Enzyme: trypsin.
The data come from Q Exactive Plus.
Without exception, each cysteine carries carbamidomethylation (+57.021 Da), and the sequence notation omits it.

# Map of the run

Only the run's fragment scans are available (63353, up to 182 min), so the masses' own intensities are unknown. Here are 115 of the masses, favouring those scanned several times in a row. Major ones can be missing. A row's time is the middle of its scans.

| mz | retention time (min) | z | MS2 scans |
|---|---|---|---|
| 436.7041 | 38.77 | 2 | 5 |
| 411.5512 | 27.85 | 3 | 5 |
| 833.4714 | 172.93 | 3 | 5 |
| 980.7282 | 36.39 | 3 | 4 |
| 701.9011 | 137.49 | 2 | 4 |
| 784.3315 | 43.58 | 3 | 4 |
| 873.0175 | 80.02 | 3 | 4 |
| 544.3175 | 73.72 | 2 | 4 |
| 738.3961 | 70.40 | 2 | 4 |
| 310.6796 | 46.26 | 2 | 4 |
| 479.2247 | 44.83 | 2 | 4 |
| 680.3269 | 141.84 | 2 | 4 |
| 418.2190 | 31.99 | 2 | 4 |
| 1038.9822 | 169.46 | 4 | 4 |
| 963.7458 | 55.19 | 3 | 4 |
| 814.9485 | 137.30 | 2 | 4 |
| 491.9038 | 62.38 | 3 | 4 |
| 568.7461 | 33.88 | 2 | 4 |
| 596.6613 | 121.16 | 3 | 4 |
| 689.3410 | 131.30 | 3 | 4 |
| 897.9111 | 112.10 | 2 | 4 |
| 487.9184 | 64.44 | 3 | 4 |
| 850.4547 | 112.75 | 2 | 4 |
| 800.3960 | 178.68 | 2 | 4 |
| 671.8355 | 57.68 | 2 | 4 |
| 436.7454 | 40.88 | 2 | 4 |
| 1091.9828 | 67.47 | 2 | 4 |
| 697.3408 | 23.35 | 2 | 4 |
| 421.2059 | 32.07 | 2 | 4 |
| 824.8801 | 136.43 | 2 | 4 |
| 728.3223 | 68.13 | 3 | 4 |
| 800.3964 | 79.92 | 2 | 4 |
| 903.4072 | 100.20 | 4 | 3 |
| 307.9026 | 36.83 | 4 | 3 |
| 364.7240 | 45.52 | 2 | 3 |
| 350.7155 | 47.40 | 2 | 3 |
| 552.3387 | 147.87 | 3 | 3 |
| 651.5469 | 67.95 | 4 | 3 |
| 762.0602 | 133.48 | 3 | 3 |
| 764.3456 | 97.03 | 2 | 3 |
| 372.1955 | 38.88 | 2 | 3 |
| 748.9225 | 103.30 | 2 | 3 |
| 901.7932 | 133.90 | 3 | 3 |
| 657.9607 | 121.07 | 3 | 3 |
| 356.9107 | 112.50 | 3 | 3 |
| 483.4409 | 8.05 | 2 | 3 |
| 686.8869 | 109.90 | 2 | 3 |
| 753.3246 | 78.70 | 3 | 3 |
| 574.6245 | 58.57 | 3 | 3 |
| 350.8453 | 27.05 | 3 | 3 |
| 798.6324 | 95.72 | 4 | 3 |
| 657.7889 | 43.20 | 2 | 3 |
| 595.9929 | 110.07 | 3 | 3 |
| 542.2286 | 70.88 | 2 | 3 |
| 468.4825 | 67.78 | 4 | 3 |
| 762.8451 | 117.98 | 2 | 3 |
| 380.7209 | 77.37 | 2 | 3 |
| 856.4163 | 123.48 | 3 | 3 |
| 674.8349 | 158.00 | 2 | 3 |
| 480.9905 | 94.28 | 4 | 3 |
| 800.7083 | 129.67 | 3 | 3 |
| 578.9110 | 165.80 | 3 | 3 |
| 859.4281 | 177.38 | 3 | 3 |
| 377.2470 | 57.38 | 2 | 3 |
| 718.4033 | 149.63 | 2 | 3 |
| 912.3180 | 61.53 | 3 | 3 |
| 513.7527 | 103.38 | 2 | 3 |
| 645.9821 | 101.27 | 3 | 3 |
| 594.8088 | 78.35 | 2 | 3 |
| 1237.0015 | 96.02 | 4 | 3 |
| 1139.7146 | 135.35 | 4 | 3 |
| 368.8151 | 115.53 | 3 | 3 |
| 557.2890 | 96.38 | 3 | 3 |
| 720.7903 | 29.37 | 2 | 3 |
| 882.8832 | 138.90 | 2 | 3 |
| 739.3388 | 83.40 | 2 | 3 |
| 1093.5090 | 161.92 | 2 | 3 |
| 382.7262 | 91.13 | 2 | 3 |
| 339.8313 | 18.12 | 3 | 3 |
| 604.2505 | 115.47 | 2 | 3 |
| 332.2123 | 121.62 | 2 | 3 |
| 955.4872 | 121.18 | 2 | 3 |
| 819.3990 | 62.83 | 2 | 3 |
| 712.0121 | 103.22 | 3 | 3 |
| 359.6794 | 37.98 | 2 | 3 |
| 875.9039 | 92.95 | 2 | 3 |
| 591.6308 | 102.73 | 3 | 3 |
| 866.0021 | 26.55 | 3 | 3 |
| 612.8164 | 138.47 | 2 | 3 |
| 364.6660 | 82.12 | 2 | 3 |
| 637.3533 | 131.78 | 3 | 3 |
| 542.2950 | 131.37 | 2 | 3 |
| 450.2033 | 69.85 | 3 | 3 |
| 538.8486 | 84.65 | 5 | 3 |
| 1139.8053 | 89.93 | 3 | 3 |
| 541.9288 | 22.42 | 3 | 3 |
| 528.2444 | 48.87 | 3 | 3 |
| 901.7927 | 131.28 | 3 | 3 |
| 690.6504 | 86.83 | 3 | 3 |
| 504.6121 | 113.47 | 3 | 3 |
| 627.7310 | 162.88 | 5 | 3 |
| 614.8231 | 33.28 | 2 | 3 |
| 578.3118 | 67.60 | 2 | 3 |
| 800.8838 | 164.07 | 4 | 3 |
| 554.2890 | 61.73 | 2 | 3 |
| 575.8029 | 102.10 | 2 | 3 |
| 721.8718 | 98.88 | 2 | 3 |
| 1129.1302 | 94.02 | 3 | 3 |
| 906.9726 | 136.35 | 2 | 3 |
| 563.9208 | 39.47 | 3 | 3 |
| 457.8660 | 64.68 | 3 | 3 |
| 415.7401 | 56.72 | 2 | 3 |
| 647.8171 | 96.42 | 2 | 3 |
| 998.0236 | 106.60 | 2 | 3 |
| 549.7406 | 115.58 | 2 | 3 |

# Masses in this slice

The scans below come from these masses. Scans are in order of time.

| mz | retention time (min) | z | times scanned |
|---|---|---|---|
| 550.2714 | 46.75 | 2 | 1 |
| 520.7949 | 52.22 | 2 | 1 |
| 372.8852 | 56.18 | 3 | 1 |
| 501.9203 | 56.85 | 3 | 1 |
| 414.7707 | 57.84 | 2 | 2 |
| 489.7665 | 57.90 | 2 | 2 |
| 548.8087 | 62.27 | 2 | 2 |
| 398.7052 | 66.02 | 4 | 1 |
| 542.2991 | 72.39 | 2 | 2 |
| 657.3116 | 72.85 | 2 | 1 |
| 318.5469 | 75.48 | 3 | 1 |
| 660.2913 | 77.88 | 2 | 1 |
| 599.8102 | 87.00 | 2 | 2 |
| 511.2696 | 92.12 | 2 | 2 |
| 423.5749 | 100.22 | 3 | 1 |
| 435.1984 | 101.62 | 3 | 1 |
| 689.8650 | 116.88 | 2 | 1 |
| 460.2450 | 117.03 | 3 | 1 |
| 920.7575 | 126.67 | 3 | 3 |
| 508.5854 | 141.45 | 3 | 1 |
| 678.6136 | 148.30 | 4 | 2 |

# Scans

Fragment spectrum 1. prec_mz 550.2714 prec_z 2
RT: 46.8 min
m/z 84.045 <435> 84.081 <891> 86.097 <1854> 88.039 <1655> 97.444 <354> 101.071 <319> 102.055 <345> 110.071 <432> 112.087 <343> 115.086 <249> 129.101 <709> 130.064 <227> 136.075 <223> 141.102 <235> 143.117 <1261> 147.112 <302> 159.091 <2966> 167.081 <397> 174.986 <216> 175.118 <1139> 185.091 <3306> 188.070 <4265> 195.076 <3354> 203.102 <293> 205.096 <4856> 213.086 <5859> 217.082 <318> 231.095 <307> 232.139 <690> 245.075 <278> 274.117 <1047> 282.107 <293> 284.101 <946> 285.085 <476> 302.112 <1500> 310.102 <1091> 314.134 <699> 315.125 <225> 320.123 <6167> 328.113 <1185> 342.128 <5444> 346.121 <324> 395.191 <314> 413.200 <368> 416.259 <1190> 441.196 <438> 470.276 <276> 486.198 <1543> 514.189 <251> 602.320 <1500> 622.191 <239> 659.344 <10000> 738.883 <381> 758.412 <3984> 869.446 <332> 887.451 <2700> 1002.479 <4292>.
Possible peptides:
#1 PDEVGGEALGR	99%
Ions assigned:
m/z 84.045 <435>[imm. E-H2O] 84.081 <891>[?] 86.097 <1854>[imm. L/I] 88.039 <1655>[imm. D] 97.444 <354>[?] 101.071 <319>[?] 102.055 <345>[imm. E] 110.071 <432>[?] 112.087 <343>[imm. R-NH3] 115.086 <249>[?] 129.101 <709>[?] 130.064 <227>[?] 136.075 <223>[?] 141.102 <235>[?] 143.117 <1261>[?] 147.112 <302>[?] 159.091 <2966>[?] 167.081 <397>[?] 174.986 <216>[?] 175.118 <1139>[y(1)] 185.091 <3306>[a(2)] 188.070 <4265>[?] 195.076 <3354>[b(2)-H2O] 203.102 <293>[?] 205.096 <4856>[?] 213.086 <5859>[b(2)] 217.082 <318>[internal-DE-CO] 231.095 <307>[?] 232.139 <690>[y(2)] 245.075 <278>[internal-DE] 274.117 <1047>[?] 282.107 <293>[?] 284.101 <946>[?] 285.085 <476>[?] 302.112 <1500>[?] 310.102 <1091>[?] 314.134 <699>[a(3)] 315.125 <225>[?] 320.123 <6167>[?] 328.113 <1185>[?] 342.128 <5444>[b(3)] 346.121 <324>[?] 395.191 <314>[?] 413.200 <368>[a(4)] 416.259 <1190>[y(4)] 441.196 <438>[b(4)] 470.276 <276>[?] 486.198 <1543>[?] 514.189 <251>[?] 602.320 <1500>[y(6)] 622.191 <239>[?] 659.344 <10000>[y(7)] 738.883 <381>[?] 758.412 <3984>[y(8)] 869.446 <332>[y(9)-H2O] 887.451 <2700>[y(9)] 1002.479 <4292>[y(10)].

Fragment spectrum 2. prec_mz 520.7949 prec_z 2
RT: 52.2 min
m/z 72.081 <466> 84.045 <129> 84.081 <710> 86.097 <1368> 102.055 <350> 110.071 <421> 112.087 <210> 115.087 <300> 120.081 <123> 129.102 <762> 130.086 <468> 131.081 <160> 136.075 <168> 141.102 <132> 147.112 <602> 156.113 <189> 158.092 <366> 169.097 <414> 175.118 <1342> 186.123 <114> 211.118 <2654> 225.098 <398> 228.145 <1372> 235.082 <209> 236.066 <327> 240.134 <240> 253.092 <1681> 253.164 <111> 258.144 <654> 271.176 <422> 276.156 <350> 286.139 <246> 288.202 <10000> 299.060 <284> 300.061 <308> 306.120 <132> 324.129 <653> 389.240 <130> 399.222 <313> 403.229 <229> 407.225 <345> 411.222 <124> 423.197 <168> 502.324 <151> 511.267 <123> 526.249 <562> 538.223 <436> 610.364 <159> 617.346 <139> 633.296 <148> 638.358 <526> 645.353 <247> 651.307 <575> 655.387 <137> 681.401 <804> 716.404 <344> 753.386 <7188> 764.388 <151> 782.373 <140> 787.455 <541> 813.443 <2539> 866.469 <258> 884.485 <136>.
Possible peptides:
#1 ARPALEDLR	99%
Ions assigned:
m/z 72.081 <466>[?] 84.045 <129>[imm. E-H2O] 84.081 <710>[?] 86.097 <1368>[imm. L/I] 102.055 <350>[imm. E] 110.071 <421>[?] 112.087 <210>[imm. R-NH3] 115.087 <300>[?] 120.081 <123>[?] 129.102 <762>[?] 130.086 <468>[?] 131.081 <160>[?] 136.075 <168>[?] 141.102 <132>[internal-PA-CO] 147.112 <602>[?] 156.113 <189>[?] 158.092 <366>[y(1)-NH3] 169.097 <414>[internal-PA] 175.118 <1342>[y(1)] 186.123 <114>[?] 211.118 <2654>[b(2)-NH3] 225.098 <398>[?] 228.145 <1372>[b(2)] 235.082 <209>[?] 236.066 <327>[?] 240.134 <240>[?] 253.092 <1681>[?] 253.164 <111>[?] 258.144 <654>[?] 271.176 <422>[y(2)-NH3] 276.156 <350>[?] 286.139 <246>[?] 288.202 <10000>[y(2)] 299.060 <284>[?] 300.061 <308>[?] 306.120 <132>[?] 324.129 <653>[?] 389.240 <130>[?] 399.222 <313>[?] 403.229 <229>[y(3)] 407.225 <345>[y(7)++] 411.222 <124>[internal-PALE] 423.197 <168>[?] 502.324 <151>[?] 511.267 <123>[?] 526.249 <562>[internal-PALED] 538.223 <436>[?] 610.364 <159>[a(6)] 617.346 <139>[?] 633.296 <148>[?] 638.358 <526>[b(6)] 645.353 <247>[y(5)] 651.307 <575>[?] 655.387 <137>[?] 681.401 <804>[?] 716.404 <344>[?] 753.386 <7188>[b(7)] 764.388 <151>[?] 782.373 <140>[?] 787.455 <541>[?] 813.443 <2539>[y(7)] 866.469 <258>[b(8)] 884.485 <136>[?].

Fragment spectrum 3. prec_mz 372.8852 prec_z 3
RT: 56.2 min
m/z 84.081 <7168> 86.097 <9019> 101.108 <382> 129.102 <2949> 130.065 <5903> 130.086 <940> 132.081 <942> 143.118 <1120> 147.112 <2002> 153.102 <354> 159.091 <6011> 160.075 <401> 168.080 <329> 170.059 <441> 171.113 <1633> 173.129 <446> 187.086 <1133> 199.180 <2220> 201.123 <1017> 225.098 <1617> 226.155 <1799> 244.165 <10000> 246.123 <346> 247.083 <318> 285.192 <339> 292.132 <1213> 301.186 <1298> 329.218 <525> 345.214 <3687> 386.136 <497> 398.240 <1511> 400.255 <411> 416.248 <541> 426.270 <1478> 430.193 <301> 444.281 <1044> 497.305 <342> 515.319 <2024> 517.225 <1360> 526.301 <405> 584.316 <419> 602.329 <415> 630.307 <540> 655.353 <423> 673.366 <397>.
Possible peptides:
#1 KTVSWAVTPK	99%
Ions assigned:
m/z 84.081 <7168>[imm. K-NH3] 86.097 <9019>[?] 101.108 <382>[a(1)] 129.102 <2949>[y(1)-H2O] 130.065 <5903>[?] 130.086 <940>[y(1)-NH3] 132.081 <942>[?] 143.118 <1120>[internal-AV-CO] 147.112 <2002>[y(1)] 153.102 <354>[?] 159.091 <6011>[imm. W] 160.075 <401>[?] 168.080 <329>[?] 170.059 <441>[?] 171.113 <1633>[internal-AV] 173.129 <446>[internal-TV-CO] 187.086 <1133>[?] 199.180 <2220>[?] 201.123 <1017>[internal-TV] 225.098 <1617>[?] 226.155 <1799>[y(2)-H2O] 244.165 <10000>[y(2)] 246.123 <346>[?] 247.083 <318>[?] 285.192 <339>[?] 292.132 <1213>[?] 301.186 <1298>[?] 329.218 <525>[b(3)] 345.214 <3687>[y(3)] 386.136 <497>[?] 398.240 <1511>[b(4)-H2O] 400.255 <411>[?] 416.248 <541>[b(4)] 426.270 <1478>[y(4)-H2O] 430.193 <301>[?] 444.281 <1044>[y(4)] 497.305 <342>[y(5)-H2O] 515.319 <2024>[y(5)] 517.225 <1360>[?] 526.301 <405>[?] 584.316 <419>[b(5)-H2O] 602.329 <415>[b(5)] 630.307 <540>[?] 655.353 <423>[b(6)-H2O] 673.366 <397>[b(6)].

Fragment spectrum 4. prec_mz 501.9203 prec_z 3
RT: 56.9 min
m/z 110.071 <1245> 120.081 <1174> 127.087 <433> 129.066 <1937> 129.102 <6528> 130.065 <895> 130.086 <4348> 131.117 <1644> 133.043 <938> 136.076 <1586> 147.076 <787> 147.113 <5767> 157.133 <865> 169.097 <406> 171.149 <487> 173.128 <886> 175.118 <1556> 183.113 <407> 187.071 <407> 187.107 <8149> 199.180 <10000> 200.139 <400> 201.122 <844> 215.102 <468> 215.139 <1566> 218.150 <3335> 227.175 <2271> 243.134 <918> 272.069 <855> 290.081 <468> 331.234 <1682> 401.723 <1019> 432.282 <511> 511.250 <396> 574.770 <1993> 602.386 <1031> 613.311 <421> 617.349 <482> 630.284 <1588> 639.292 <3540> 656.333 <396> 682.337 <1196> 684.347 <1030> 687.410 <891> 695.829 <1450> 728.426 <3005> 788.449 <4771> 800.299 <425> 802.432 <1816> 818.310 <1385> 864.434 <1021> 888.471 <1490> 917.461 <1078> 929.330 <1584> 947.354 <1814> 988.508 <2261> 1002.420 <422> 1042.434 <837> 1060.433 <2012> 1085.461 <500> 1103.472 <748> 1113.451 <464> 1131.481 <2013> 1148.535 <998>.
Possible peptides:
#1 LLECADDRAELAK	99%
Ions assigned:
m/z 110.071 <1245>[?] 120.081 <1174>[?] 127.087 <433>[?] 129.066 <1937>[?] 129.102 <6528>[y(1)-H2O] 130.065 <895>[?] 130.086 <4348>[y(1)-NH3] 131.117 <1644>[?] 133.043 <938>[imm. C(cam)] 136.076 <1586>[?] 147.076 <787>[?] 147.113 <5767>[y(1)] 157.133 <865>[?] 169.097 <406>[?] 171.149 <487>[?] 173.128 <886>[?] 175.118 <1556>[?] 183.113 <407>[?] 187.071 <407>[internal-AD] 187.107 <8149>[?] 199.180 <10000>[a(2)] 200.139 <400>[y(2)-H2O] 201.122 <844>[y(2)-NH3] 215.102 <468>[?] 215.139 <1566>[internal-LE-CO] 218.150 <3335>[y(2)] 227.175 <2271>[b(2)] 243.134 <918>[internal-LE] 272.069 <855>[internal-EC-H2O] 290.081 <468>[internal-EC] 331.234 <1682>[y(3)] 401.723 <1019>[y(7)++] 432.282 <511>[?] 511.250 <396>[?] 574.770 <1993>[y(10)++] 602.386 <1031>[?] 613.311 <421>[?] 617.349 <482>[?] 630.284 <1588>[y(11)-H2O++] 639.292 <3540>[y(11)++] 656.333 <396>[?] 682.337 <1196>[?] 684.347 <1030>[?] 687.410 <891>[y(6)] 695.829 <1450>[y(12)++] 728.426 <3005>[?] 788.449 <4771>[?] 800.299 <425>[?] 802.432 <1816>[y(7)] 818.310 <1385>[?] 864.434 <1021>[?] 888.471 <1490>[?] 917.461 <1078>[y(8)] 929.330 <1584>[?] 947.354 <1814>[?] 988.508 <2261>[y(9)] 1002.420 <422>[?] 1042.434 <837>[?] 1060.433 <2012>[?] 1085.461 <500>[?] 1103.472 <748>[?] 1113.451 <464>[?] 1131.481 <2013>[?] 1148.535 <998>[y(10)].

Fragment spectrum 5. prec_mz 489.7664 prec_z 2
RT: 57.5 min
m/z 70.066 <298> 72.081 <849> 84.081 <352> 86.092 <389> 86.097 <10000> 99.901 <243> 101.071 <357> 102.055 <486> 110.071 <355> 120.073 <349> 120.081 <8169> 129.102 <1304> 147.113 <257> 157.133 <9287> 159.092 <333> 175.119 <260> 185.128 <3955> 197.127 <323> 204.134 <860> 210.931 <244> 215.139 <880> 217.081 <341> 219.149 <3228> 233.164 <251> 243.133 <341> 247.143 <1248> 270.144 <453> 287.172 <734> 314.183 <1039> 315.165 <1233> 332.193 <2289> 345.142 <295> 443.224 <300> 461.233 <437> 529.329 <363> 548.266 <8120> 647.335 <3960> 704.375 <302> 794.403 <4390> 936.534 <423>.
Possible peptides:
#1 ALFVSEQGK	99%
Ions assigned:
m/z 70.066 <298>[?] 72.081 <849>[imm. V] 84.081 <352>[imm. K-NH3] 86.092 <389>[?] 86.097 <10000>[imm. L/I] 99.901 <243>[?] 101.071 <357>[imm. Q] 102.055 <486>[imm. E] 110.071 <355>[?] 120.073 <349>[?] 120.081 <8169>[imm. F] 129.102 <1304>[y(1)-H2O] 147.113 <257>[y(1)] 157.133 <9287>[a(2)] 159.092 <333>[?] 175.119 <260>[?] 185.128 <3955>[b(2)] 197.127 <323>[?] 204.134 <860>[y(2)] 210.931 <244>[?] 215.139 <880>[?] 217.081 <341>[internal-SE] 219.149 <3228>[internal-FV-CO] 233.164 <251>[?] 243.133 <341>[?] 247.143 <1248>[internal-FV] 270.144 <453>[?] 287.172 <734>[?] 314.183 <1039>[b(3)-H2O] 315.165 <1233>[y(3)-NH3] 332.193 <2289>[b(3)] 345.142 <295>[internal-SEQ] 443.224 <300>[y(4)-H2O] 461.233 <437>[y(4)] 529.329 <363>[?] 548.266 <8120>[y(5)] 647.335 <3960>[b(6)] 704.375 <302>[?] 794.403 <4390>[y(7)] 936.534 <423>[?].

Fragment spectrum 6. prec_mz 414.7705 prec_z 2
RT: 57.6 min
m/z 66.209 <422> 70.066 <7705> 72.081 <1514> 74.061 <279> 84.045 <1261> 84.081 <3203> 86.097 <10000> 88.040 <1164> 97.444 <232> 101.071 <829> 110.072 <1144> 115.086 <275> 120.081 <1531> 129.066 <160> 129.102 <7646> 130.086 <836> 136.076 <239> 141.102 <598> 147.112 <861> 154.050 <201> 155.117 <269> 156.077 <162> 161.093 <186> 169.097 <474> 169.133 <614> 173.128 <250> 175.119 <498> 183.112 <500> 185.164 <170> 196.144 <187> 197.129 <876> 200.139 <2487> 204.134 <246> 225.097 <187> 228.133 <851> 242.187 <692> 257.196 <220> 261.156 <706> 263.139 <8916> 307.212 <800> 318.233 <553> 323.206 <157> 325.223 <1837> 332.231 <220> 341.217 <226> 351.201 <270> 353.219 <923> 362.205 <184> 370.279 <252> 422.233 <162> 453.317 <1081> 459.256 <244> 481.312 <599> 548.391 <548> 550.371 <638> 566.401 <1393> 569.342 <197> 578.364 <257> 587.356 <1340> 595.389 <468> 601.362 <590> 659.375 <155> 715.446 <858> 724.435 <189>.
Possible peptides:
#1 LKKPVPF	99%
Ions assigned:
m/z 66.209 <422>[?] 70.066 <7705>[imm. P] 72.081 <1514>[imm. V] 74.061 <279>[?] 84.045 <1261>[?] 84.081 <3203>[imm. K-NH3] 86.097 <10000>[imm. L/I] 88.040 <1164>[?] 97.444 <232>[?] 101.071 <829>[?] 110.072 <1144>[?] 115.086 <275>[?] 120.081 <1531>[imm. F] 129.066 <160>[?] 129.102 <7646>[?] 130.086 <836>[?] 136.076 <239>[?] 141.102 <598>[?] 147.112 <861>[?] 154.050 <201>[?] 155.117 <269>[?] 156.077 <162>[?] 161.093 <186>[?] 169.097 <474>[?] 169.133 <614>[internal-PV-CO] 173.128 <250>[?] 175.119 <498>[?] 183.112 <500>[?] 185.164 <170>[?] 196.144 <187>[?] 197.129 <876>[internal-PV] 200.139 <2487>[?] 204.134 <246>[?] 225.097 <187>[?] 228.133 <851>[?] 242.187 <692>[b(2)] 257.196 <220>[internal-KK] 261.156 <706>[?] 263.139 <8916>[y(2)] 307.212 <800>[?] 318.233 <553>[?] 323.206 <157>[?] 325.223 <1837>[internal-KPV] 332.231 <220>[b(6)++] 341.217 <226>[?] 351.201 <270>[?] 353.219 <923>[?] 362.205 <184>[y(3)] 370.279 <252>[b(3)] 422.233 <162>[?] 453.317 <1081>[internal-KKPV] 459.256 <244>[y(4)] 481.312 <599>[?] 548.391 <548>[b(5)-H2O] 550.371 <638>[?] 566.401 <1393>[b(5)] 569.342 <197>[?] 578.364 <257>[?] 587.356 <1340>[y(5)] 595.389 <468>[?] 601.362 <590>[?] 659.375 <155>[?] 715.446 <858>[y(6)] 724.435 <189>[?].

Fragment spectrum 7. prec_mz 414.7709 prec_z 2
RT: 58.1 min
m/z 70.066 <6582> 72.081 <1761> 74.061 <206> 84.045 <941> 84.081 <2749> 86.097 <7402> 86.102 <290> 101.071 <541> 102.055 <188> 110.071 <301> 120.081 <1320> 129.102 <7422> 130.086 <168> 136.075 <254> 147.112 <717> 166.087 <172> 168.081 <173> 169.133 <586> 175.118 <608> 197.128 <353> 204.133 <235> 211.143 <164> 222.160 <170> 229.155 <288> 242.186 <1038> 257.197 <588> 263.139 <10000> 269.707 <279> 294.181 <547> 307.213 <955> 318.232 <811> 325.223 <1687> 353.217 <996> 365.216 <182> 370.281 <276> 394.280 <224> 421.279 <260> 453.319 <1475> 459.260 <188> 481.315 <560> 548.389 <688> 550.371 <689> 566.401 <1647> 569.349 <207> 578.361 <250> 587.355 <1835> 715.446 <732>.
Same precursor as scan 6. The peaks in common include that scan's b(2), b(3), b(5), y(2), y(4), y(5) and y(6).
Possible peptides:
#1 LKKPVPF	95%
Ions assigned:
m/z 70.066 <6582>[imm. P] 72.081 <1761>[imm. V] 74.061 <206>[?] 84.045 <941>[?] 84.081 <2749>[imm. K-NH3] 86.097 <7402>[imm. L/I] 86.102 <290>[?] 101.071 <541>[?] 102.055 <188>[?] 110.071 <301>[?] 120.081 <1320>[imm. F] 129.102 <7422>[?] 130.086 <168>[?] 136.075 <254>[?] 147.112 <717>[?] 166.087 <172>[y(1)] 168.081 <173>[?] 169.133 <586>[internal-PV-CO] 175.118 <608>[?] 197.128 <353>[internal-PV] 204.133 <235>[?] 211.143 <164>[?] 222.160 <170>[?] 229.155 <288>[?] 242.186 <1038>[b(2)] 257.197 <588>[internal-KK] 263.139 <10000>[y(2)] 269.707 <279>[?] 294.181 <547>[y(5)++] 307.213 <955>[?] 318.232 <811>[?] 325.223 <1687>[internal-KPV] 353.217 <996>[?] 365.216 <182>[?] 370.281 <276>[b(3)] 394.280 <224>[?] 421.279 <260>[?] 453.319 <1475>[internal-KKPV] 459.260 <188>[y(4)] 481.315 <560>[?] 548.389 <688>[b(5)-H2O] 550.371 <689>[?] 566.401 <1647>[b(5)] 569.349 <207>[?] 578.361 <250>[?] 587.355 <1835>[y(5)] 715.446 <732>[y(6)].

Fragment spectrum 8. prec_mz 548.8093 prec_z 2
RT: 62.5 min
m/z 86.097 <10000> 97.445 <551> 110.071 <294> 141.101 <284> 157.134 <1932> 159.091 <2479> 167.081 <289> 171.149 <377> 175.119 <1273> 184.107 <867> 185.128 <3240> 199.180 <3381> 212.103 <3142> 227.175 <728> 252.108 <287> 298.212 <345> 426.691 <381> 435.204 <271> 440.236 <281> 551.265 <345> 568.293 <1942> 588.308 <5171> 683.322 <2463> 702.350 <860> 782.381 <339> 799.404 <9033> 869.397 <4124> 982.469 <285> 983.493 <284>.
Possible peptides:
#1 ALIPNPSTQR	99%
Ions assigned:
m/z 86.097 <10000>[imm. L/I] 97.445 <551>[?] 110.071 <294>[?] 141.101 <284>[?] 157.134 <1932>[a(2)] 159.091 <2479>[?] 167.081 <289>[?] 171.149 <377>[?] 175.119 <1273>[y(1)] 184.107 <867>[internal-PN-CO] 185.128 <3240>[b(2)] 199.180 <3381>[internal-LI-CO] 212.103 <3142>[internal-PN] 227.175 <728>[internal-LI] 252.108 <287>[?] 298.212 <345>[b(3)] 426.691 <381>[?] 435.204 <271>[?] 440.236 <281>[?] 551.265 <345>[?] 568.293 <1942>[?] 588.308 <5171>[y(5)] 683.322 <2463>[?] 702.350 <860>[y(6)] 782.381 <339>[y(7)-NH3] 799.404 <9033>[y(7)] 869.397 <4124>[?] 982.469 <285>[?] 983.493 <284>[?].

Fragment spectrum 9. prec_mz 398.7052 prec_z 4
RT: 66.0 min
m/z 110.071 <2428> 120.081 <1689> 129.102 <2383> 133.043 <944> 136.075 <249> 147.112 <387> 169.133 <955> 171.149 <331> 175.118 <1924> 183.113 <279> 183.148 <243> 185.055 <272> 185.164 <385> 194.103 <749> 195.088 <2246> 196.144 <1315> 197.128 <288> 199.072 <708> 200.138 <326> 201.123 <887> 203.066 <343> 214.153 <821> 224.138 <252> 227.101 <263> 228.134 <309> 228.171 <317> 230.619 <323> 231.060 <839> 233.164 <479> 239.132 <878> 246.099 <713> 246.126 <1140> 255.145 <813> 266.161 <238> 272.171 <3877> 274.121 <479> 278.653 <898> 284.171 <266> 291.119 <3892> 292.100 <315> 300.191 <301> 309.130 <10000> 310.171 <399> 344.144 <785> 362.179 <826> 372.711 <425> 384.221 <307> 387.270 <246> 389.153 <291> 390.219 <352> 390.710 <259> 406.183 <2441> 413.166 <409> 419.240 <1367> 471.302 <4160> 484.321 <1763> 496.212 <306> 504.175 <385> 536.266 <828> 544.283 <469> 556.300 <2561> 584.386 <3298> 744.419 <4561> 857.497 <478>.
Possible peptides:
#1 HGNPVDDICIAKPR	99%
Ions assigned:
m/z 110.071 <2428>[imm. H] 120.081 <1689>[?] 129.102 <2383>[?] 133.043 <944>[imm. C(cam)] 136.075 <249>[?] 147.112 <387>[?] 169.133 <955>[internal-PV-CO] 171.149 <331>[?] 175.118 <1924>[y(1)] 183.113 <279>[?] 183.148 <243>[?] 185.055 <272>[?] 185.164 <385>[?] 194.103 <749>[?] 195.088 <2246>[b(2)] 196.144 <1315>[?] 197.128 <288>[internal-PV] 199.072 <708>[?] 200.138 <326>[internal-AK] 201.123 <887>[?] 203.066 <343>[internal-DD-CO] 214.153 <821>[?] 224.138 <252>[?] 227.101 <263>[?] 228.134 <309>[?] 228.171 <317>[?] 230.619 <323>[?] 231.060 <839>[internal-DD] 233.164 <479>[?] 239.132 <878>[?] 246.099 <713>[?] 246.126 <1140>[internal-IC-CO] 255.145 <813>[y(2)-NH3] 266.161 <238>[?] 272.171 <3877>[y(2)] 274.121 <479>[internal-IC] 278.653 <898>[?] 284.171 <266>[?] 291.119 <3892>[b(3)-H2O] 292.100 <315>[b(3)-NH3] 300.191 <301>[?] 309.130 <10000>[b(3)] 310.171 <399>[?] 344.144 <785>[internal-DDI] 362.179 <826>[?] 372.711 <425>[y(6)++] 384.221 <307>[?] 387.270 <246>[?] 389.153 <291>[b(4)-NH3] 390.219 <352>[?] 390.710 <259>[?] 406.183 <2441>[b(4)] 413.166 <409>[?] 419.240 <1367>[?] 471.302 <4160>[y(4)] 484.321 <1763>[?] 496.212 <306>[?] 504.175 <385>[internal-DDIC] 536.266 <828>[?] 544.283 <469>[y(9)++] 556.300 <2561>[?] 584.386 <3298>[y(5)] 744.419 <4561>[y(6)] 857.497 <478>[y(7)].

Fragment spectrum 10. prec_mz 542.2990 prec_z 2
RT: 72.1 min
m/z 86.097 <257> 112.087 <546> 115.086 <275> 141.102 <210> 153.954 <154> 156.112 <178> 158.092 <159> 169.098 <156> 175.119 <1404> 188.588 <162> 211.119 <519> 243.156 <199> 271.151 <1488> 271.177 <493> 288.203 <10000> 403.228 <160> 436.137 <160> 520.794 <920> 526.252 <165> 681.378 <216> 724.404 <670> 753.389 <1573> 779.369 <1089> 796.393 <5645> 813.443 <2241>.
Relative to scan 2, this peptide measures about 43.01 Da heavier. The peaks in common include that scan's y(1), y(2), y(3) and y(7). Shifted by that mass: scan 2's b(2) to 271.151, b(7) to 796.393.
Possible peptides:
#1 (+43.01)-ARPALEDLR	80%
Ions assigned:
m/z 86.097 <257>[imm. L/I] 112.087 <546>[imm. R-NH3] 115.086 <275>[?] 141.102 <210>[internal-PA-CO] 153.954 <154>[?] 156.112 <178>[?] 158.092 <159>[y(1)-NH3] 169.098 <156>[internal-PA] 175.119 <1404>[y(1)] 188.588 <162>[?] 211.119 <519>[b(4)-H2O++] 243.156 <199>[a(2)] 271.151 <1488>[b(2)] 271.177 <493>[y(2)-NH3] 288.203 <10000>[y(2)] 403.228 <160>[y(3)] 436.137 <160>[?] 520.794 <920>[?] 526.252 <165>[internal-PALED] 681.378 <216>[?] 724.404 <670>[?] 753.389 <1573>[?] 779.369 <1089>[b(7)-NH3] 796.393 <5645>[b(7)] 813.443 <2241>[y(7)].

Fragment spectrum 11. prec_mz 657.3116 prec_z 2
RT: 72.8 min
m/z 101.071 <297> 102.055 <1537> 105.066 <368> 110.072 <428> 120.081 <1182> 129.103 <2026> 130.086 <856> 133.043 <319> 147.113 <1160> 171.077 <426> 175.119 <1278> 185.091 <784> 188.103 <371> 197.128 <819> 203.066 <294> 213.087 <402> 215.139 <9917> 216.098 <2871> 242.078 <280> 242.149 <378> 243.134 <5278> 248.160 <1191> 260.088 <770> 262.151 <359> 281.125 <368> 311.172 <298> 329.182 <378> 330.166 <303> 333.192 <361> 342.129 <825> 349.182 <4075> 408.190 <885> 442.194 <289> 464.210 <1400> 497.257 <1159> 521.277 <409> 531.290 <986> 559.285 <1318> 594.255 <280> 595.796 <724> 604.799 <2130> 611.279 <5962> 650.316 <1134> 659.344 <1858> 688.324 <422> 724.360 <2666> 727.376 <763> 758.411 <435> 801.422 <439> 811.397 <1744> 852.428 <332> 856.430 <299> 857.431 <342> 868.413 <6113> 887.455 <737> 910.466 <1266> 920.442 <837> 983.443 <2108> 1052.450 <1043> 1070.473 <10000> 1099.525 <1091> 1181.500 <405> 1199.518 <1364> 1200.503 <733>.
Possible peptides:
#1 LESDGSIFDSSR selected as M+1	90%
Ions assigned:
m/z 101.071 <297>[?] 102.055 <1537>[imm. E] 105.066 <368>[?] 110.072 <428>[?] 120.081 <1182>[imm. F] 129.103 <2026>[?] 130.086 <856>[?] 133.043 <319>[?] 147.113 <1160>[?] 171.077 <426>[?] 175.119 <1278>[y(1)] 185.091 <784>[?] 188.103 <371>[?] 197.128 <819>[?] 203.066 <294>[internal-SD] 213.087 <402>[?] 215.139 <9917>[a(2)] 216.098 <2871>[?] 242.078 <280>[internal-SDG-H2O] 242.149 <378>[?] 243.134 <5278>[b(2)] 248.160 <1191>[?] 260.088 <770>[internal-SDG] 262.151 <359>[y(2)] 281.125 <368>[?] 311.172 <298>[?] 329.182 <378>[?] 330.166 <303>[b(3)] 333.192 <361>[?] 342.129 <825>[?] 349.182 <4075>[y(3)] 408.190 <885>[?] 442.194 <289>[?] 464.210 <1400>[y(4)] 497.257 <1159>[?] 521.277 <409>[?] 531.290 <986>[?] 559.285 <1318>[?] 594.255 <280>[y(5)-NH3] 595.796 <724>[?] 604.799 <2130>[?] 611.279 <5962>[y(5)] 650.316 <1134>[?] 659.344 <1858>[?] 688.324 <422>[?] 724.360 <2666>[y(6)] 727.376 <763>[?] 758.411 <435>[?] 801.422 <439>[?] 811.397 <1744>[y(7)] 852.428 <332>[?] 856.430 <299>[?] 857.431 <342>[?] 868.413 <6113>[y(8)] 887.455 <737>[?] 910.466 <1266>[?] 920.442 <837>[?] 983.443 <2108>[y(9)] 1052.450 <1043>[?] 1070.473 <10000>[y(10)] 1099.525 <1091>[?] 1181.500 <405>[y(11)-H2O] 1199.518 <1364>[y(11)] 1200.503 <733>[?].

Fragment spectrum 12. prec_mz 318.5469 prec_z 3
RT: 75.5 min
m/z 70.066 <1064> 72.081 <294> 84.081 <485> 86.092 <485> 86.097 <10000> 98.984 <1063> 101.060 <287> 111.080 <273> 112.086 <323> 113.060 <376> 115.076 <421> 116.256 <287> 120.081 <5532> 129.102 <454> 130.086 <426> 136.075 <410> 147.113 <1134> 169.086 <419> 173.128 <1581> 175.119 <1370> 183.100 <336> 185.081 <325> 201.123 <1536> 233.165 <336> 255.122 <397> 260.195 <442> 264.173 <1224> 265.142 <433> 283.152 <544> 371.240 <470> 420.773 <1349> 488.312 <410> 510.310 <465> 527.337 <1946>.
Possible peptides:
#1 LSLIPVRR	95%
Ions assigned:
m/z 70.066 <1064>[imm. P] 72.081 <294>[imm. V] 84.081 <485>[?] 86.092 <485>[?] 86.097 <10000>[imm. L/I] 98.984 <1063>[?] 101.060 <287>[?] 111.080 <273>[?] 112.086 <323>[imm. R-NH3] 113.060 <376>[?] 115.076 <421>[?] 116.256 <287>[?] 120.081 <5532>[?] 129.102 <454>[?] 130.086 <426>[?] 136.075 <410>[?] 147.113 <1134>[?] 169.086 <419>[?] 173.128 <1581>[a(2)] 175.119 <1370>[y(1)] 183.100 <336>[?] 185.081 <325>[?] 201.123 <1536>[b(2)] 233.165 <336>[?] 255.122 <397>[?] 260.195 <442>[?] 264.173 <1224>[y(4)++] 265.142 <433>[?] 283.152 <544>[?] 371.240 <470>[?] 420.773 <1349>[y(7)++] 488.312 <410>[?] 510.310 <465>[y(4)-NH3] 527.337 <1946>[y(4)].

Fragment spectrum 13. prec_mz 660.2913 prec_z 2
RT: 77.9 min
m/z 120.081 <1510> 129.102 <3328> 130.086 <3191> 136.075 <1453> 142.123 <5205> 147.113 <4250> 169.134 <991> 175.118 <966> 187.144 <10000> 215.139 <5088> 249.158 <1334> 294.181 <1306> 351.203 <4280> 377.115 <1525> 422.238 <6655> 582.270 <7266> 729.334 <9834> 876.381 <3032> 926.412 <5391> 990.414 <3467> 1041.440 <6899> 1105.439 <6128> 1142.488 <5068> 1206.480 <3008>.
Possible peptides:
#1 ITDNM(+15.99)FCAGFK	99%
Ions assigned:
m/z 120.081 <1510>[imm. F] 129.102 <3328>[y(1)-H2O] 130.086 <3191>[y(1)-NH3] 136.075 <1453>[?] 142.123 <5205>[?] 147.113 <4250>[y(1)] 169.134 <991>[?] 175.118 <966>[?] 187.144 <10000>[a(2)] 215.139 <5088>[b(2)] 249.158 <1334>[?] 294.181 <1306>[y(2)] 351.203 <4280>[y(3)] 377.115 <1525>[internal-DNM(+15.99)] 422.238 <6655>[y(4)] 582.270 <7266>[y(5)] 729.334 <9834>[y(6)] 876.381 <3032>[y(7)] 926.412 <5391>[y(8)-CH4SO] 990.414 <3467>[y(8)] 1041.440 <6899>[y(9)-CH4SO] 1105.439 <6128>[y(9)] 1142.488 <5068>[y(10)-CH4SO] 1206.480 <3008>[y(10)].

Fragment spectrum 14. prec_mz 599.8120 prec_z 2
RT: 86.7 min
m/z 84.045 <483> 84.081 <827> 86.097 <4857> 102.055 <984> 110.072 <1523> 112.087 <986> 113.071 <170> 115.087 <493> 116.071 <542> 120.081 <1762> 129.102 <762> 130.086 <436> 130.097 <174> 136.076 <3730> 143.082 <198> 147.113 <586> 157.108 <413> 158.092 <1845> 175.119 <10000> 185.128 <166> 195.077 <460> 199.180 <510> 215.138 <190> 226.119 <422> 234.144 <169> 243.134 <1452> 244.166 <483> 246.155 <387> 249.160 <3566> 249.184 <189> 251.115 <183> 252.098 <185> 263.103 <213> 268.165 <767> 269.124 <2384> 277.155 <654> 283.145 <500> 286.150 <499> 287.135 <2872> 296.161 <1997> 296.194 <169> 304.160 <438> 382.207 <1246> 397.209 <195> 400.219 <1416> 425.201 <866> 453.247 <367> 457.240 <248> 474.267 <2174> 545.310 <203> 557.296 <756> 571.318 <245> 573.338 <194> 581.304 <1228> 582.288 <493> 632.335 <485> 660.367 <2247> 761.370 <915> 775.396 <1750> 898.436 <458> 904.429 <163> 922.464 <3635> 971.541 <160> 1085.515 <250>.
Possible peptides:
#1 LYFDSVPTTR	90%
Ions assigned:
m/z 84.045 <483>[?] 84.081 <827>[?] 86.097 <4857>[imm. L/I] 102.055 <984>[?] 110.072 <1523>[?] 112.087 <986>[imm. R-NH3] 113.071 <170>[?] 115.087 <493>[?] 116.071 <542>[?] 120.081 <1762>[imm. F] 129.102 <762>[?] 130.086 <436>[?] 130.097 <174>[?] 136.076 <3730>[imm. Y] 143.082 <198>[?] 147.113 <586>[?] 157.108 <413>[y(1)-H2O] 158.092 <1845>[y(1)-NH3] 175.119 <10000>[y(1)] 185.128 <166>[?] 195.077 <460>[?] 199.180 <510>[?] 215.138 <190>[?] 226.119 <422>[?] 234.144 <169>[?] 243.134 <1452>[?] 244.166 <483>[?] 246.155 <387>[?] 249.160 <3566>[a(2)] 249.184 <189>[?] 251.115 <183>[?] 252.098 <185>[?] 263.103 <213>[internal-FD] 268.165 <767>[?] 269.124 <2384>[?] 277.155 <654>[b(2)] 283.145 <500>[?] 286.150 <499>[?] 287.135 <2872>[?] 296.161 <1997>[?] 296.194 <169>[?] 304.160 <438>[?] 382.207 <1246>[?] 397.209 <195>[?] 400.219 <1416>[?] 425.201 <866>[?] 453.247 <367>[?] 457.240 <248>[y(4)-NH3] 474.267 <2174>[y(4)] 545.310 <203>[?] 557.296 <756>[?] 571.318 <245>[?] 573.338 <194>[y(5)] 581.304 <1228>[?] 582.288 <493>[?] 632.335 <485>[?] 660.367 <2247>[y(6)] 761.370 <915>[?] 775.396 <1750>[y(7)] 898.436 <458>[?] 904.429 <163>[?] 922.464 <3635>[y(8)] 971.541 <160>[?] 1085.515 <250>[?].

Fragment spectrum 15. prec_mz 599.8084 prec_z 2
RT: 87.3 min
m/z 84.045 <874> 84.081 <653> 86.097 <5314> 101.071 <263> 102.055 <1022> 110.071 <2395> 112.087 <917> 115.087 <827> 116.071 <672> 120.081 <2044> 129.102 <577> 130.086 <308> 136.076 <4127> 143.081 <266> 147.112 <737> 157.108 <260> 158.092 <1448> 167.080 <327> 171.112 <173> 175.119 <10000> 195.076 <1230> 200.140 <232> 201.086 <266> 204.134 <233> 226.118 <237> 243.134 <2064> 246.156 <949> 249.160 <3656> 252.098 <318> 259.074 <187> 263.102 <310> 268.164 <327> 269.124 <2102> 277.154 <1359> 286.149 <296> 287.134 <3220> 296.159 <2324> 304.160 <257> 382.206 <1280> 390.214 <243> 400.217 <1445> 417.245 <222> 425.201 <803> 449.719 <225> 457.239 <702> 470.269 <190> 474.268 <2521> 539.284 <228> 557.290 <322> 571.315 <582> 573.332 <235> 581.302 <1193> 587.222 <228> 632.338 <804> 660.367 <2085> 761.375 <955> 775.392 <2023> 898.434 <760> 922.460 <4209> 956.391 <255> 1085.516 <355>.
Same precursor as scan 14. Shared peaks include that scan's b(2), y(1), y(4), y(5), y(6), y(7) and y(8).
Possible peptides:
#1 LYFDSVPTTR	99%
Ions assigned:
m/z 84.045 <874>[?] 84.081 <653>[?] 86.097 <5314>[imm. L/I] 101.071 <263>[?] 102.055 <1022>[?] 110.071 <2395>[?] 112.087 <917>[imm. R-NH3] 115.087 <827>[?] 116.071 <672>[?] 120.081 <2044>[imm. F] 129.102 <577>[?] 130.086 <308>[?] 136.076 <4127>[imm. Y] 143.081 <266>[?] 147.112 <737>[?] 157.108 <260>[y(1)-H2O] 158.092 <1448>[y(1)-NH3] 167.080 <327>[?] 171.112 <173>[?] 175.119 <10000>[y(1)] 195.076 <1230>[?] 200.140 <232>[?] 201.086 <266>[?] 204.134 <233>[?] 226.118 <237>[?] 243.134 <2064>[?] 246.156 <949>[?] 249.160 <3656>[a(2)] 252.098 <318>[?] 259.074 <187>[?] 263.102 <310>[internal-FD] 268.164 <327>[?] 269.124 <2102>[?] 277.154 <1359>[b(2)] 286.149 <296>[?] 287.134 <3220>[?] 296.159 <2324>[?] 304.160 <257>[?] 382.206 <1280>[?] 390.214 <243>[?] 400.217 <1445>[?] 417.245 <222>[?] 425.201 <803>[?] 449.719 <225>[?] 457.239 <702>[y(4)-NH3] 470.269 <190>[?] 474.268 <2521>[y(4)] 539.284 <228>[?] 557.290 <322>[?] 571.315 <582>[?] 573.332 <235>[y(5)] 581.302 <1193>[?] 587.222 <228>[?] 632.338 <804>[?] 660.367 <2085>[y(6)] 761.375 <955>[?] 775.392 <2023>[y(7)] 898.434 <760>[?] 922.460 <4209>[y(8)] 956.391 <255>[?] 1085.516 <355>[y(9)].

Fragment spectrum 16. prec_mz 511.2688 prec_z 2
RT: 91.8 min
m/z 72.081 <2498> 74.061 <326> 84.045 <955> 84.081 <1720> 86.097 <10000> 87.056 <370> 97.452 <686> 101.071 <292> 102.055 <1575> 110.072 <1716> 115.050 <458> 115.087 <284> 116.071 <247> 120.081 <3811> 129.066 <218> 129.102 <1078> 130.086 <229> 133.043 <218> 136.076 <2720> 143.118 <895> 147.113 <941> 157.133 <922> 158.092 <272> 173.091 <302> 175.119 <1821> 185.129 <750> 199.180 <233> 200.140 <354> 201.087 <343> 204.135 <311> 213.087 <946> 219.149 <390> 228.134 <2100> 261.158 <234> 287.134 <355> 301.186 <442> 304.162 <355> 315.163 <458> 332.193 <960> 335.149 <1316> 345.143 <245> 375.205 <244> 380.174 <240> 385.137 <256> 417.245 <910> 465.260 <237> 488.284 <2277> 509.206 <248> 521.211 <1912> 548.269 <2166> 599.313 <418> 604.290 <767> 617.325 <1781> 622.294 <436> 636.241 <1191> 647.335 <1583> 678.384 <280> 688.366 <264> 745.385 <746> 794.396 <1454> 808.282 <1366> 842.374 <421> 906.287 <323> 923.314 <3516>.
Against scan 5, this peptide measures about 43.00 Da heavier. Recurring here: scan 5's y(1), y(2), y(5) and y(7). Shifted by that mass: scan 5's b(2) to 228.134, b(3) to 375.205.
Possible peptides:
#1 (+43.01)-ALFVSEQGK	85%
Ions assigned:
m/z 72.081 <2498>[imm. V] 74.061 <326>[?] 84.045 <955>[imm. E-H2O] 84.081 <1720>[imm. K-NH3] 86.097 <10000>[imm. L/I] 87.056 <370>[a(1)] 97.452 <686>[?] 101.071 <292>[imm. Q] 102.055 <1575>[imm. E] 110.072 <1716>[?] 115.050 <458>[b(1)] 115.087 <284>[?] 116.071 <247>[?] 120.081 <3811>[imm. F] 129.066 <218>[?] 129.102 <1078>[y(1)-H2O] 130.086 <229>[y(1)-NH3] 133.043 <218>[?] 136.076 <2720>[?] 143.118 <895>[?] 147.113 <941>[y(1)] 157.133 <922>[?] 158.092 <272>[?] 173.091 <302>[?] 175.119 <1821>[?] 185.129 <750>[?] 199.180 <233>[?] 200.140 <354>[a(2)] 201.087 <343>[?] 204.135 <311>[y(2)] 213.087 <946>[?] 219.149 <390>[?] 228.134 <2100>[b(2)] 261.158 <234>[internal-LF] 287.134 <355>[?] 301.186 <442>[?] 304.162 <355>[?] 315.163 <458>[y(3)-NH3] 332.193 <960>[y(3)] 335.149 <1316>[?] 345.143 <245>[internal-SEQ] 375.205 <244>[b(3)] 380.174 <240>[?] 385.137 <256>[?] 417.245 <910>[?] 465.260 <237>[?] 488.284 <2277>[?] 509.206 <248>[?] 521.211 <1912>[?] 548.269 <2166>[y(5)] 599.313 <418>[?] 604.290 <767>[?] 617.325 <1781>[?] 622.294 <436>[?] 636.241 <1191>[?] 647.335 <1583>[y(6)] 678.384 <280>[?] 688.366 <264>[?] 745.385 <746>[?] 794.396 <1454>[y(7)] 808.282 <1366>[?] 842.374 <421>[?] 906.287 <323>[?] 923.314 <3516>[?].

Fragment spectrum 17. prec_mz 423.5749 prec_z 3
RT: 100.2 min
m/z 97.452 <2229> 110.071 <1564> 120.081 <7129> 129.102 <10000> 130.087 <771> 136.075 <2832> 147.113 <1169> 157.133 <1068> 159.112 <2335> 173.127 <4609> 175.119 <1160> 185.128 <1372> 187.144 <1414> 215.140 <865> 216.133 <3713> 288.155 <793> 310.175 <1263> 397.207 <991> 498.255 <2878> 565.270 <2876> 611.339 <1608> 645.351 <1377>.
Possible peptides:
#1 KKIADNVTSYK selected as M+2	99%
Ions assigned:
m/z 97.452 <2229>[?] 110.071 <1564>[?] 120.081 <7129>[?] 129.102 <10000>[b(2)++] 130.087 <771>[y(1)-NH3] 136.075 <2832>[imm. Y] 147.113 <1169>[y(1)] 157.133 <1068>[?] 159.112 <2335>[?] 173.127 <4609>[?] 175.119 <1160>[?] 185.128 <1372>[?] 187.144 <1414>[?] 215.140 <865>[?] 216.133 <3713>[?] 288.155 <793>[internal-VTS] 310.175 <1263>[y(2)] 397.207 <991>[y(3)] 498.255 <2878>[y(4)] 565.270 <2876>[?] 611.339 <1608>[?] 645.351 <1377>[?].

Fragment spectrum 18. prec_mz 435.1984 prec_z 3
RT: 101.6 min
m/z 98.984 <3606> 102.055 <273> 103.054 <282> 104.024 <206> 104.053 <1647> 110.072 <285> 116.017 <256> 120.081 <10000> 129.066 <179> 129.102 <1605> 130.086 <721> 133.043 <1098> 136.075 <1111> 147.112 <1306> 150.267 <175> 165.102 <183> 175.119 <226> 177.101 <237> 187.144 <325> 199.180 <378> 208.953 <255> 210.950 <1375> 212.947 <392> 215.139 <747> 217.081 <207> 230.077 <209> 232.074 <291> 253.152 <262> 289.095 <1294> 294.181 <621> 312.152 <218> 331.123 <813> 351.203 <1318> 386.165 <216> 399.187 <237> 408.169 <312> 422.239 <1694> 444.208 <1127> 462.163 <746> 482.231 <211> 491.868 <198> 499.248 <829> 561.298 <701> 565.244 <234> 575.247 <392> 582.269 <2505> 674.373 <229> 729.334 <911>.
Relative to scan 13, the neutral mass is about 15.99 Da lighter. Shared peaks include that scan's b(2), y(1), y(2), y(3), y(4), y(5) and y(6).
Possible peptides:
#1 ITDNMFCAGFK	99%
Ions assigned:
m/z 98.984 <3606>[?] 102.055 <273>[?] 103.054 <282>[?] 104.024 <206>[?] 104.053 <1647>[imm. M] 110.072 <285>[?] 116.017 <256>[?] 120.081 <10000>[imm. F] 129.066 <179>[internal-AG] 129.102 <1605>[y(1)-H2O] 130.086 <721>[y(1)-NH3] 133.043 <1098>[imm. C(cam)] 136.075 <1111>[?] 147.112 <1306>[y(1)] 150.267 <175>[?] 165.102 <183>[?] 175.119 <226>[?] 177.101 <237>[?] 187.144 <325>[a(2)] 199.180 <378>[?] 208.953 <255>[?] 210.950 <1375>[?] 212.947 <392>[?] 215.139 <747>[b(2)] 217.081 <207>[internal-TD] 230.077 <209>[internal-DN] 232.074 <291>[internal-CA] 253.152 <262>[?] 289.095 <1294>[internal-CAG] 294.181 <621>[y(2)] 312.152 <218>[b(3)-H2O] 331.123 <813>[internal-TDN] 351.203 <1318>[y(3)] 386.165 <216>[?] 399.187 <237>[?] 408.169 <312>[?] 422.239 <1694>[y(4)] 444.208 <1127>[b(4)] 462.163 <746>[internal-TDNM] 482.231 <211>[?] 491.868 <198>[?] 499.248 <829>[?] 561.298 <701>[?] 565.244 <234>[y(5)-NH3] 575.247 <392>[b(5)] 582.269 <2505>[y(5)] 674.373 <229>[?] 729.334 <911>[y(6)].

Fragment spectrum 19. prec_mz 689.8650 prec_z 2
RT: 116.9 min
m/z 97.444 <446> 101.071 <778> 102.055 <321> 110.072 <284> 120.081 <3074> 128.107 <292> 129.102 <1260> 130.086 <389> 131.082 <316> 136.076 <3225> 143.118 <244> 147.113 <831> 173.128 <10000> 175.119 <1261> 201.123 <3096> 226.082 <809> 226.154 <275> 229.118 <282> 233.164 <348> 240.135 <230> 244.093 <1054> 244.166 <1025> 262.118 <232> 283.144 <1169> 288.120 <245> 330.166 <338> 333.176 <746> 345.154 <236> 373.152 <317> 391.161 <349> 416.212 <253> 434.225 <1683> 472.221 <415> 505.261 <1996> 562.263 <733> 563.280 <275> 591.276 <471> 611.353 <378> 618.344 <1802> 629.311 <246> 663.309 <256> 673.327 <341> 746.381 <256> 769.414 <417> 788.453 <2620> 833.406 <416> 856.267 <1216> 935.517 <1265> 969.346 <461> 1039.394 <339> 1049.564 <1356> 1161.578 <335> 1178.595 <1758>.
Possible peptides:
#1 TVENFVALATGEK	99%
Ions assigned:
m/z 97.444 <446>[?] 101.071 <778>[?] 102.055 <321>[imm. E] 110.072 <284>[?] 120.081 <3074>[imm. F] 128.107 <292>[?] 129.102 <1260>[y(1)-H2O] 130.086 <389>[y(1)-NH3] 131.082 <316>[?] 136.076 <3225>[?] 143.118 <244>[?] 147.113 <831>[y(1)] 173.128 <10000>[a(2)] 175.119 <1261>[?] 201.123 <3096>[b(2)] 226.082 <809>[internal-EN-H2O] 226.154 <275>[?] 229.118 <282>[internal-VE] 233.164 <348>[?] 240.135 <230>[?] 244.093 <1054>[internal-EN] 244.166 <1025>[?] 262.118 <232>[internal-NF] 283.144 <1169>[?] 288.120 <245>[internal-TGE] 330.166 <338>[b(3)] 333.176 <746>[y(3)] 345.154 <236>[?] 373.152 <317>[internal-ENF-H2O] 391.161 <349>[internal-ENF] 416.212 <253>[y(4)-H2O] 434.225 <1683>[y(4)] 472.221 <415>[?] 505.261 <1996>[y(5)] 562.263 <733>[?] 563.280 <275>[a(5)] 591.276 <471>[b(5)] 611.353 <378>[?] 618.344 <1802>[y(6)] 629.311 <246>[?] 663.309 <256>[?] 673.327 <341>[?] 746.381 <256>[?] 769.414 <417>[?] 788.453 <2620>[y(8)] 833.406 <416>[?] 856.267 <1216>[?] 935.517 <1265>[y(9)] 969.346 <461>[?] 1039.394 <339>[?] 1049.564 <1356>[y(10)] 1161.578 <335>[y(11)-NH3] 1178.595 <1758>[y(11)].

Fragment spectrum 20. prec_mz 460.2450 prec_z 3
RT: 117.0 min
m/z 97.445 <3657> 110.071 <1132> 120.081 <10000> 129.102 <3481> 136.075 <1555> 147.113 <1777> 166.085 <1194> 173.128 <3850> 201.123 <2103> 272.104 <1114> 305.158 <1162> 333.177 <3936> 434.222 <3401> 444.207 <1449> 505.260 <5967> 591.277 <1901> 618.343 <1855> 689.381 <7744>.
Same neutral mass as scan 19, at another charge and at about the same time. Shared peaks include that scan's b(2), b(5), y(1), y(3), y(4), y(5) and y(6).
Possible peptides:
#1 TVENFVALATGEK	99%
Ions assigned:
m/z 97.445 <3657>[?] 110.071 <1132>[?] 120.081 <10000>[imm. F] 129.102 <3481>[y(1)-H2O] 136.075 <1555>[?] 147.113 <1777>[y(1)] 166.085 <1194>[?] 173.128 <3850>[a(2)] 201.123 <2103>[b(2)] 272.104 <1114>[?] 305.158 <1162>[?] 333.177 <3936>[y(3)] 434.222 <3401>[y(4)] 444.207 <1449>[b(4)] 505.260 <5967>[y(5)] 591.277 <1901>[b(5)] 618.343 <1855>[y(6)] 689.381 <7744>[y(7)].

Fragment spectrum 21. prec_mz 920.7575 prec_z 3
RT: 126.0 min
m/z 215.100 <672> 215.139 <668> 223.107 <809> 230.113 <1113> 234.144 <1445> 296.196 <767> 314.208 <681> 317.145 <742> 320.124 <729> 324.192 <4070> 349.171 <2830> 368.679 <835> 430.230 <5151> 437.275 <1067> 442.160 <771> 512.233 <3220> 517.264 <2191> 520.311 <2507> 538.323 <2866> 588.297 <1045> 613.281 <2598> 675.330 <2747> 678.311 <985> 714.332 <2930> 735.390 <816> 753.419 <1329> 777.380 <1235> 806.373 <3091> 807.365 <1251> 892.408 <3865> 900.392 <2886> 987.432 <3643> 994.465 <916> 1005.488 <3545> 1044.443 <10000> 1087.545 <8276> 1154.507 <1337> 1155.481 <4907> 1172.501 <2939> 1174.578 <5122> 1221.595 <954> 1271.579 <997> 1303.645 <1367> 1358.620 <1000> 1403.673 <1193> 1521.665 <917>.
Possible peptides:
#1 M(+15.99)KTDSVVDLFSYSVQGSGETTYDSK	99%
Ions assigned:
m/z 215.100 <672>[?] 215.139 <668>[?] 223.107 <809>[?] 230.113 <1113>[?] 234.144 <1445>[y(2)] 296.196 <767>[?] 314.208 <681>[?] 317.145 <742>[?] 320.124 <729>[?] 324.192 <4070>[?] 349.171 <2830>[y(3)] 368.679 <835>[?] 430.230 <5151>[?] 437.275 <1067>[?] 442.160 <771>[?] 512.233 <3220>[y(4)] 517.264 <2191>[?] 520.311 <2507>[?] 538.323 <2866>[?] 588.297 <1045>[?] 613.281 <2598>[y(5)] 675.330 <2747>[?] 678.311 <985>[b(6)] 714.332 <2930>[y(6)] 735.390 <816>[?] 753.419 <1329>[?] 777.380 <1235>[b(7)] 806.373 <3091>[?] 807.365 <1251>[?] 892.408 <3865>[b(8)] 900.392 <2886>[y(8)] 987.432 <3643>[y(9)] 994.465 <916>[?] 1005.488 <3545>[b(9)] 1044.443 <10000>[y(10)] 1087.545 <8276>[?] 1154.507 <1337>[?] 1155.481 <4907>[y(11)-NH3] 1172.501 <2939>[y(11)] 1174.578 <5122>[?] 1221.595 <954>[?] 1271.579 <997>[y(12)] 1303.645 <1367>[?] 1358.620 <1000>[?] 1403.673 <1193>[?] 1521.665 <917>[y(14)].

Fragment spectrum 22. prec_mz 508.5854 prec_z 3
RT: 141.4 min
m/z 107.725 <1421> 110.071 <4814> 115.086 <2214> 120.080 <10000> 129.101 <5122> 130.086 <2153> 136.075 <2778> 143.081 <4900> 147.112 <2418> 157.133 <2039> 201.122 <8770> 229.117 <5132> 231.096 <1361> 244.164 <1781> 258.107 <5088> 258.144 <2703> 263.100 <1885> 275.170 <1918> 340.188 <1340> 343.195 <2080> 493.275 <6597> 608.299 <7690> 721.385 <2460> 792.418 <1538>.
Possible peptides:
#1 AADIMTEALDFAQK	99%
Ions assigned:
m/z 107.725 <1421>[?] 110.071 <4814>[?] 115.086 <2214>[a(2)] 120.080 <10000>[imm. F] 129.101 <5122>[y(1)-H2O] 130.086 <2153>[y(1)-NH3] 136.075 <2778>[?] 143.081 <4900>[b(2)] 147.112 <2418>[y(1)] 157.133 <2039>[?] 201.122 <8770>[internal-DI-CO] 229.117 <5132>[internal-DI] 231.096 <1361>[internal-TE] 244.164 <1781>[?] 258.107 <5088>[b(3)] 258.144 <2703>[y(2)-NH3] 263.100 <1885>[internal-DF] 275.170 <1918>[y(2)] 340.188 <1340>[?] 343.195 <2080>[?] 493.275 <6597>[y(4)] 608.299 <7690>[y(5)] 721.385 <2460>[y(6)] 792.418 <1538>[y(7)].

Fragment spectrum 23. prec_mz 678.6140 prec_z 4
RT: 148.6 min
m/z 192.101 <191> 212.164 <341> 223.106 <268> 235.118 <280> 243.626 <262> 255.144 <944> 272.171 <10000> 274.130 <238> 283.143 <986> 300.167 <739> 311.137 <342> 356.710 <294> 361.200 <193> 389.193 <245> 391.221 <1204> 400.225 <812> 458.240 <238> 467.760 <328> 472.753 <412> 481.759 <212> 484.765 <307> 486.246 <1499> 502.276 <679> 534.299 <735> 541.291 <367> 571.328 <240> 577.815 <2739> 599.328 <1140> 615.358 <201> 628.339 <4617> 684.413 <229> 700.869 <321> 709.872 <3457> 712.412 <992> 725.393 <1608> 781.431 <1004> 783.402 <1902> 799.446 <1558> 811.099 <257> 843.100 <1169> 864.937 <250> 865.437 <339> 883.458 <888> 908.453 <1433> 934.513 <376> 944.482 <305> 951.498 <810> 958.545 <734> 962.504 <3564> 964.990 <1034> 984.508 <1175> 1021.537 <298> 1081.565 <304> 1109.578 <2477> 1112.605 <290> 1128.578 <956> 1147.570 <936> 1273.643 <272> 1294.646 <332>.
Possible peptides:
#1 ALPPGPHLLSYFYTSVSRPGLGEPR	99%
Ions assigned:
m/z 192.101 <191>[?] 212.164 <341>[?] 223.106 <268>[?] 235.118 <280>[internal-PH] 243.626 <262>[?] 255.144 <944>[y(2)-NH3] 272.171 <10000>[y(2)] 274.130 <238>[?] 283.143 <986>[internal-YF-CO] 300.167 <739>[?] 311.137 <342>[internal-YF] 356.710 <294>[?] 361.200 <193>[?] 389.193 <245>[internal-PGPH] 391.221 <1204>[?] 400.225 <812>[?] 458.240 <238>[y(4)] 467.760 <328>[?] 472.753 <412>[?] 481.759 <212>[?] 484.765 <307>[y(9)++] 486.246 <1499>[internal-PPGPH] 502.276 <679>[internal-PGPHL] 534.299 <735>[y(10)++] 541.291 <367>[?] 571.328 <240>[?] 577.815 <2739>[y(11)++] 599.328 <1140>[internal-PPGPHL] 615.358 <201>[internal-PGPHLL] 628.339 <4617>[y(6)] 684.413 <229>[?] 700.869 <321>[y(13)-H2O++] 709.872 <3457>[y(13)++] 712.412 <992>[?] 725.393 <1608>[y(7)] 781.431 <1004>[?] 783.402 <1902>[y(14)++] 799.446 <1558>[?] 811.099 <257>[?] 843.100 <1169>[y(23)+++] 864.937 <250>[y(15)++] 865.437 <339>[y(15)++ isotope] 883.458 <888>[?] 908.453 <1433>[y(16)++] 934.513 <376>[?] 944.482 <305>[?] 951.498 <810>[y(9)-NH3] 958.545 <734>[?] 962.504 <3564>[?] 964.990 <1034>[y(17)++] 984.508 <1175>[?] 1021.537 <298>[y(18)++] 1081.565 <304>[?] 1109.578 <2477>[?] 1112.605 <290>[?] 1128.578 <956>[?] 1147.570 <936>[?] 1273.643 <272>[?] 1294.646 <332>[?].

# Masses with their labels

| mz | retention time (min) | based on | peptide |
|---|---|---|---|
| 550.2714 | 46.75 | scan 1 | PDEVGGEALGR |
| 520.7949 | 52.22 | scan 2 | ARPALEDLR |
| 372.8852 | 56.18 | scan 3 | KTVSWAVTPK |
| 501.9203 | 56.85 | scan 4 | LLECADDRAELAK |
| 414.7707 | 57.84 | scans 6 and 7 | LKKPVPF |
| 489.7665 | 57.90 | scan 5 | ALFVSEQGK |
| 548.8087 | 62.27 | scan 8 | ALIPNPSTQR |
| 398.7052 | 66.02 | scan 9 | HGNPVDDICIAKPR |
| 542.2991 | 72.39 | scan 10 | (+43.01)-ARPALEDLR (uncertain) |
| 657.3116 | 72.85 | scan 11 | LESDGSIFDSSR selected as M+1 |
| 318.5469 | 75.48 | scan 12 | LSLIPVRR |
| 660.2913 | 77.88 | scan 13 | ITDNM(+15.99)FCAGFK |
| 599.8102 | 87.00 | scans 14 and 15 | LYFDSVPTTR |
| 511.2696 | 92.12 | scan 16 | (+43.01)-ALFVSEQGK |
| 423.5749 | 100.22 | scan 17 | KKIADNVTSYK selected as M+2 |
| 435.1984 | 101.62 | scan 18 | ITDNMFCAGFK |
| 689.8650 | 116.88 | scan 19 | TVENFVALATGEK |
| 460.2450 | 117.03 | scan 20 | TVENFVALATGEK |
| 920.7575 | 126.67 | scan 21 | M(+15.99)KTDSVVDLFSYSVQGSGETTYDSK |
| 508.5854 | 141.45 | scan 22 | AADIMTEALDFAQK |
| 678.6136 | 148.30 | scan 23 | ALPPGPHLLSYFYTSVSRPGLGEPR |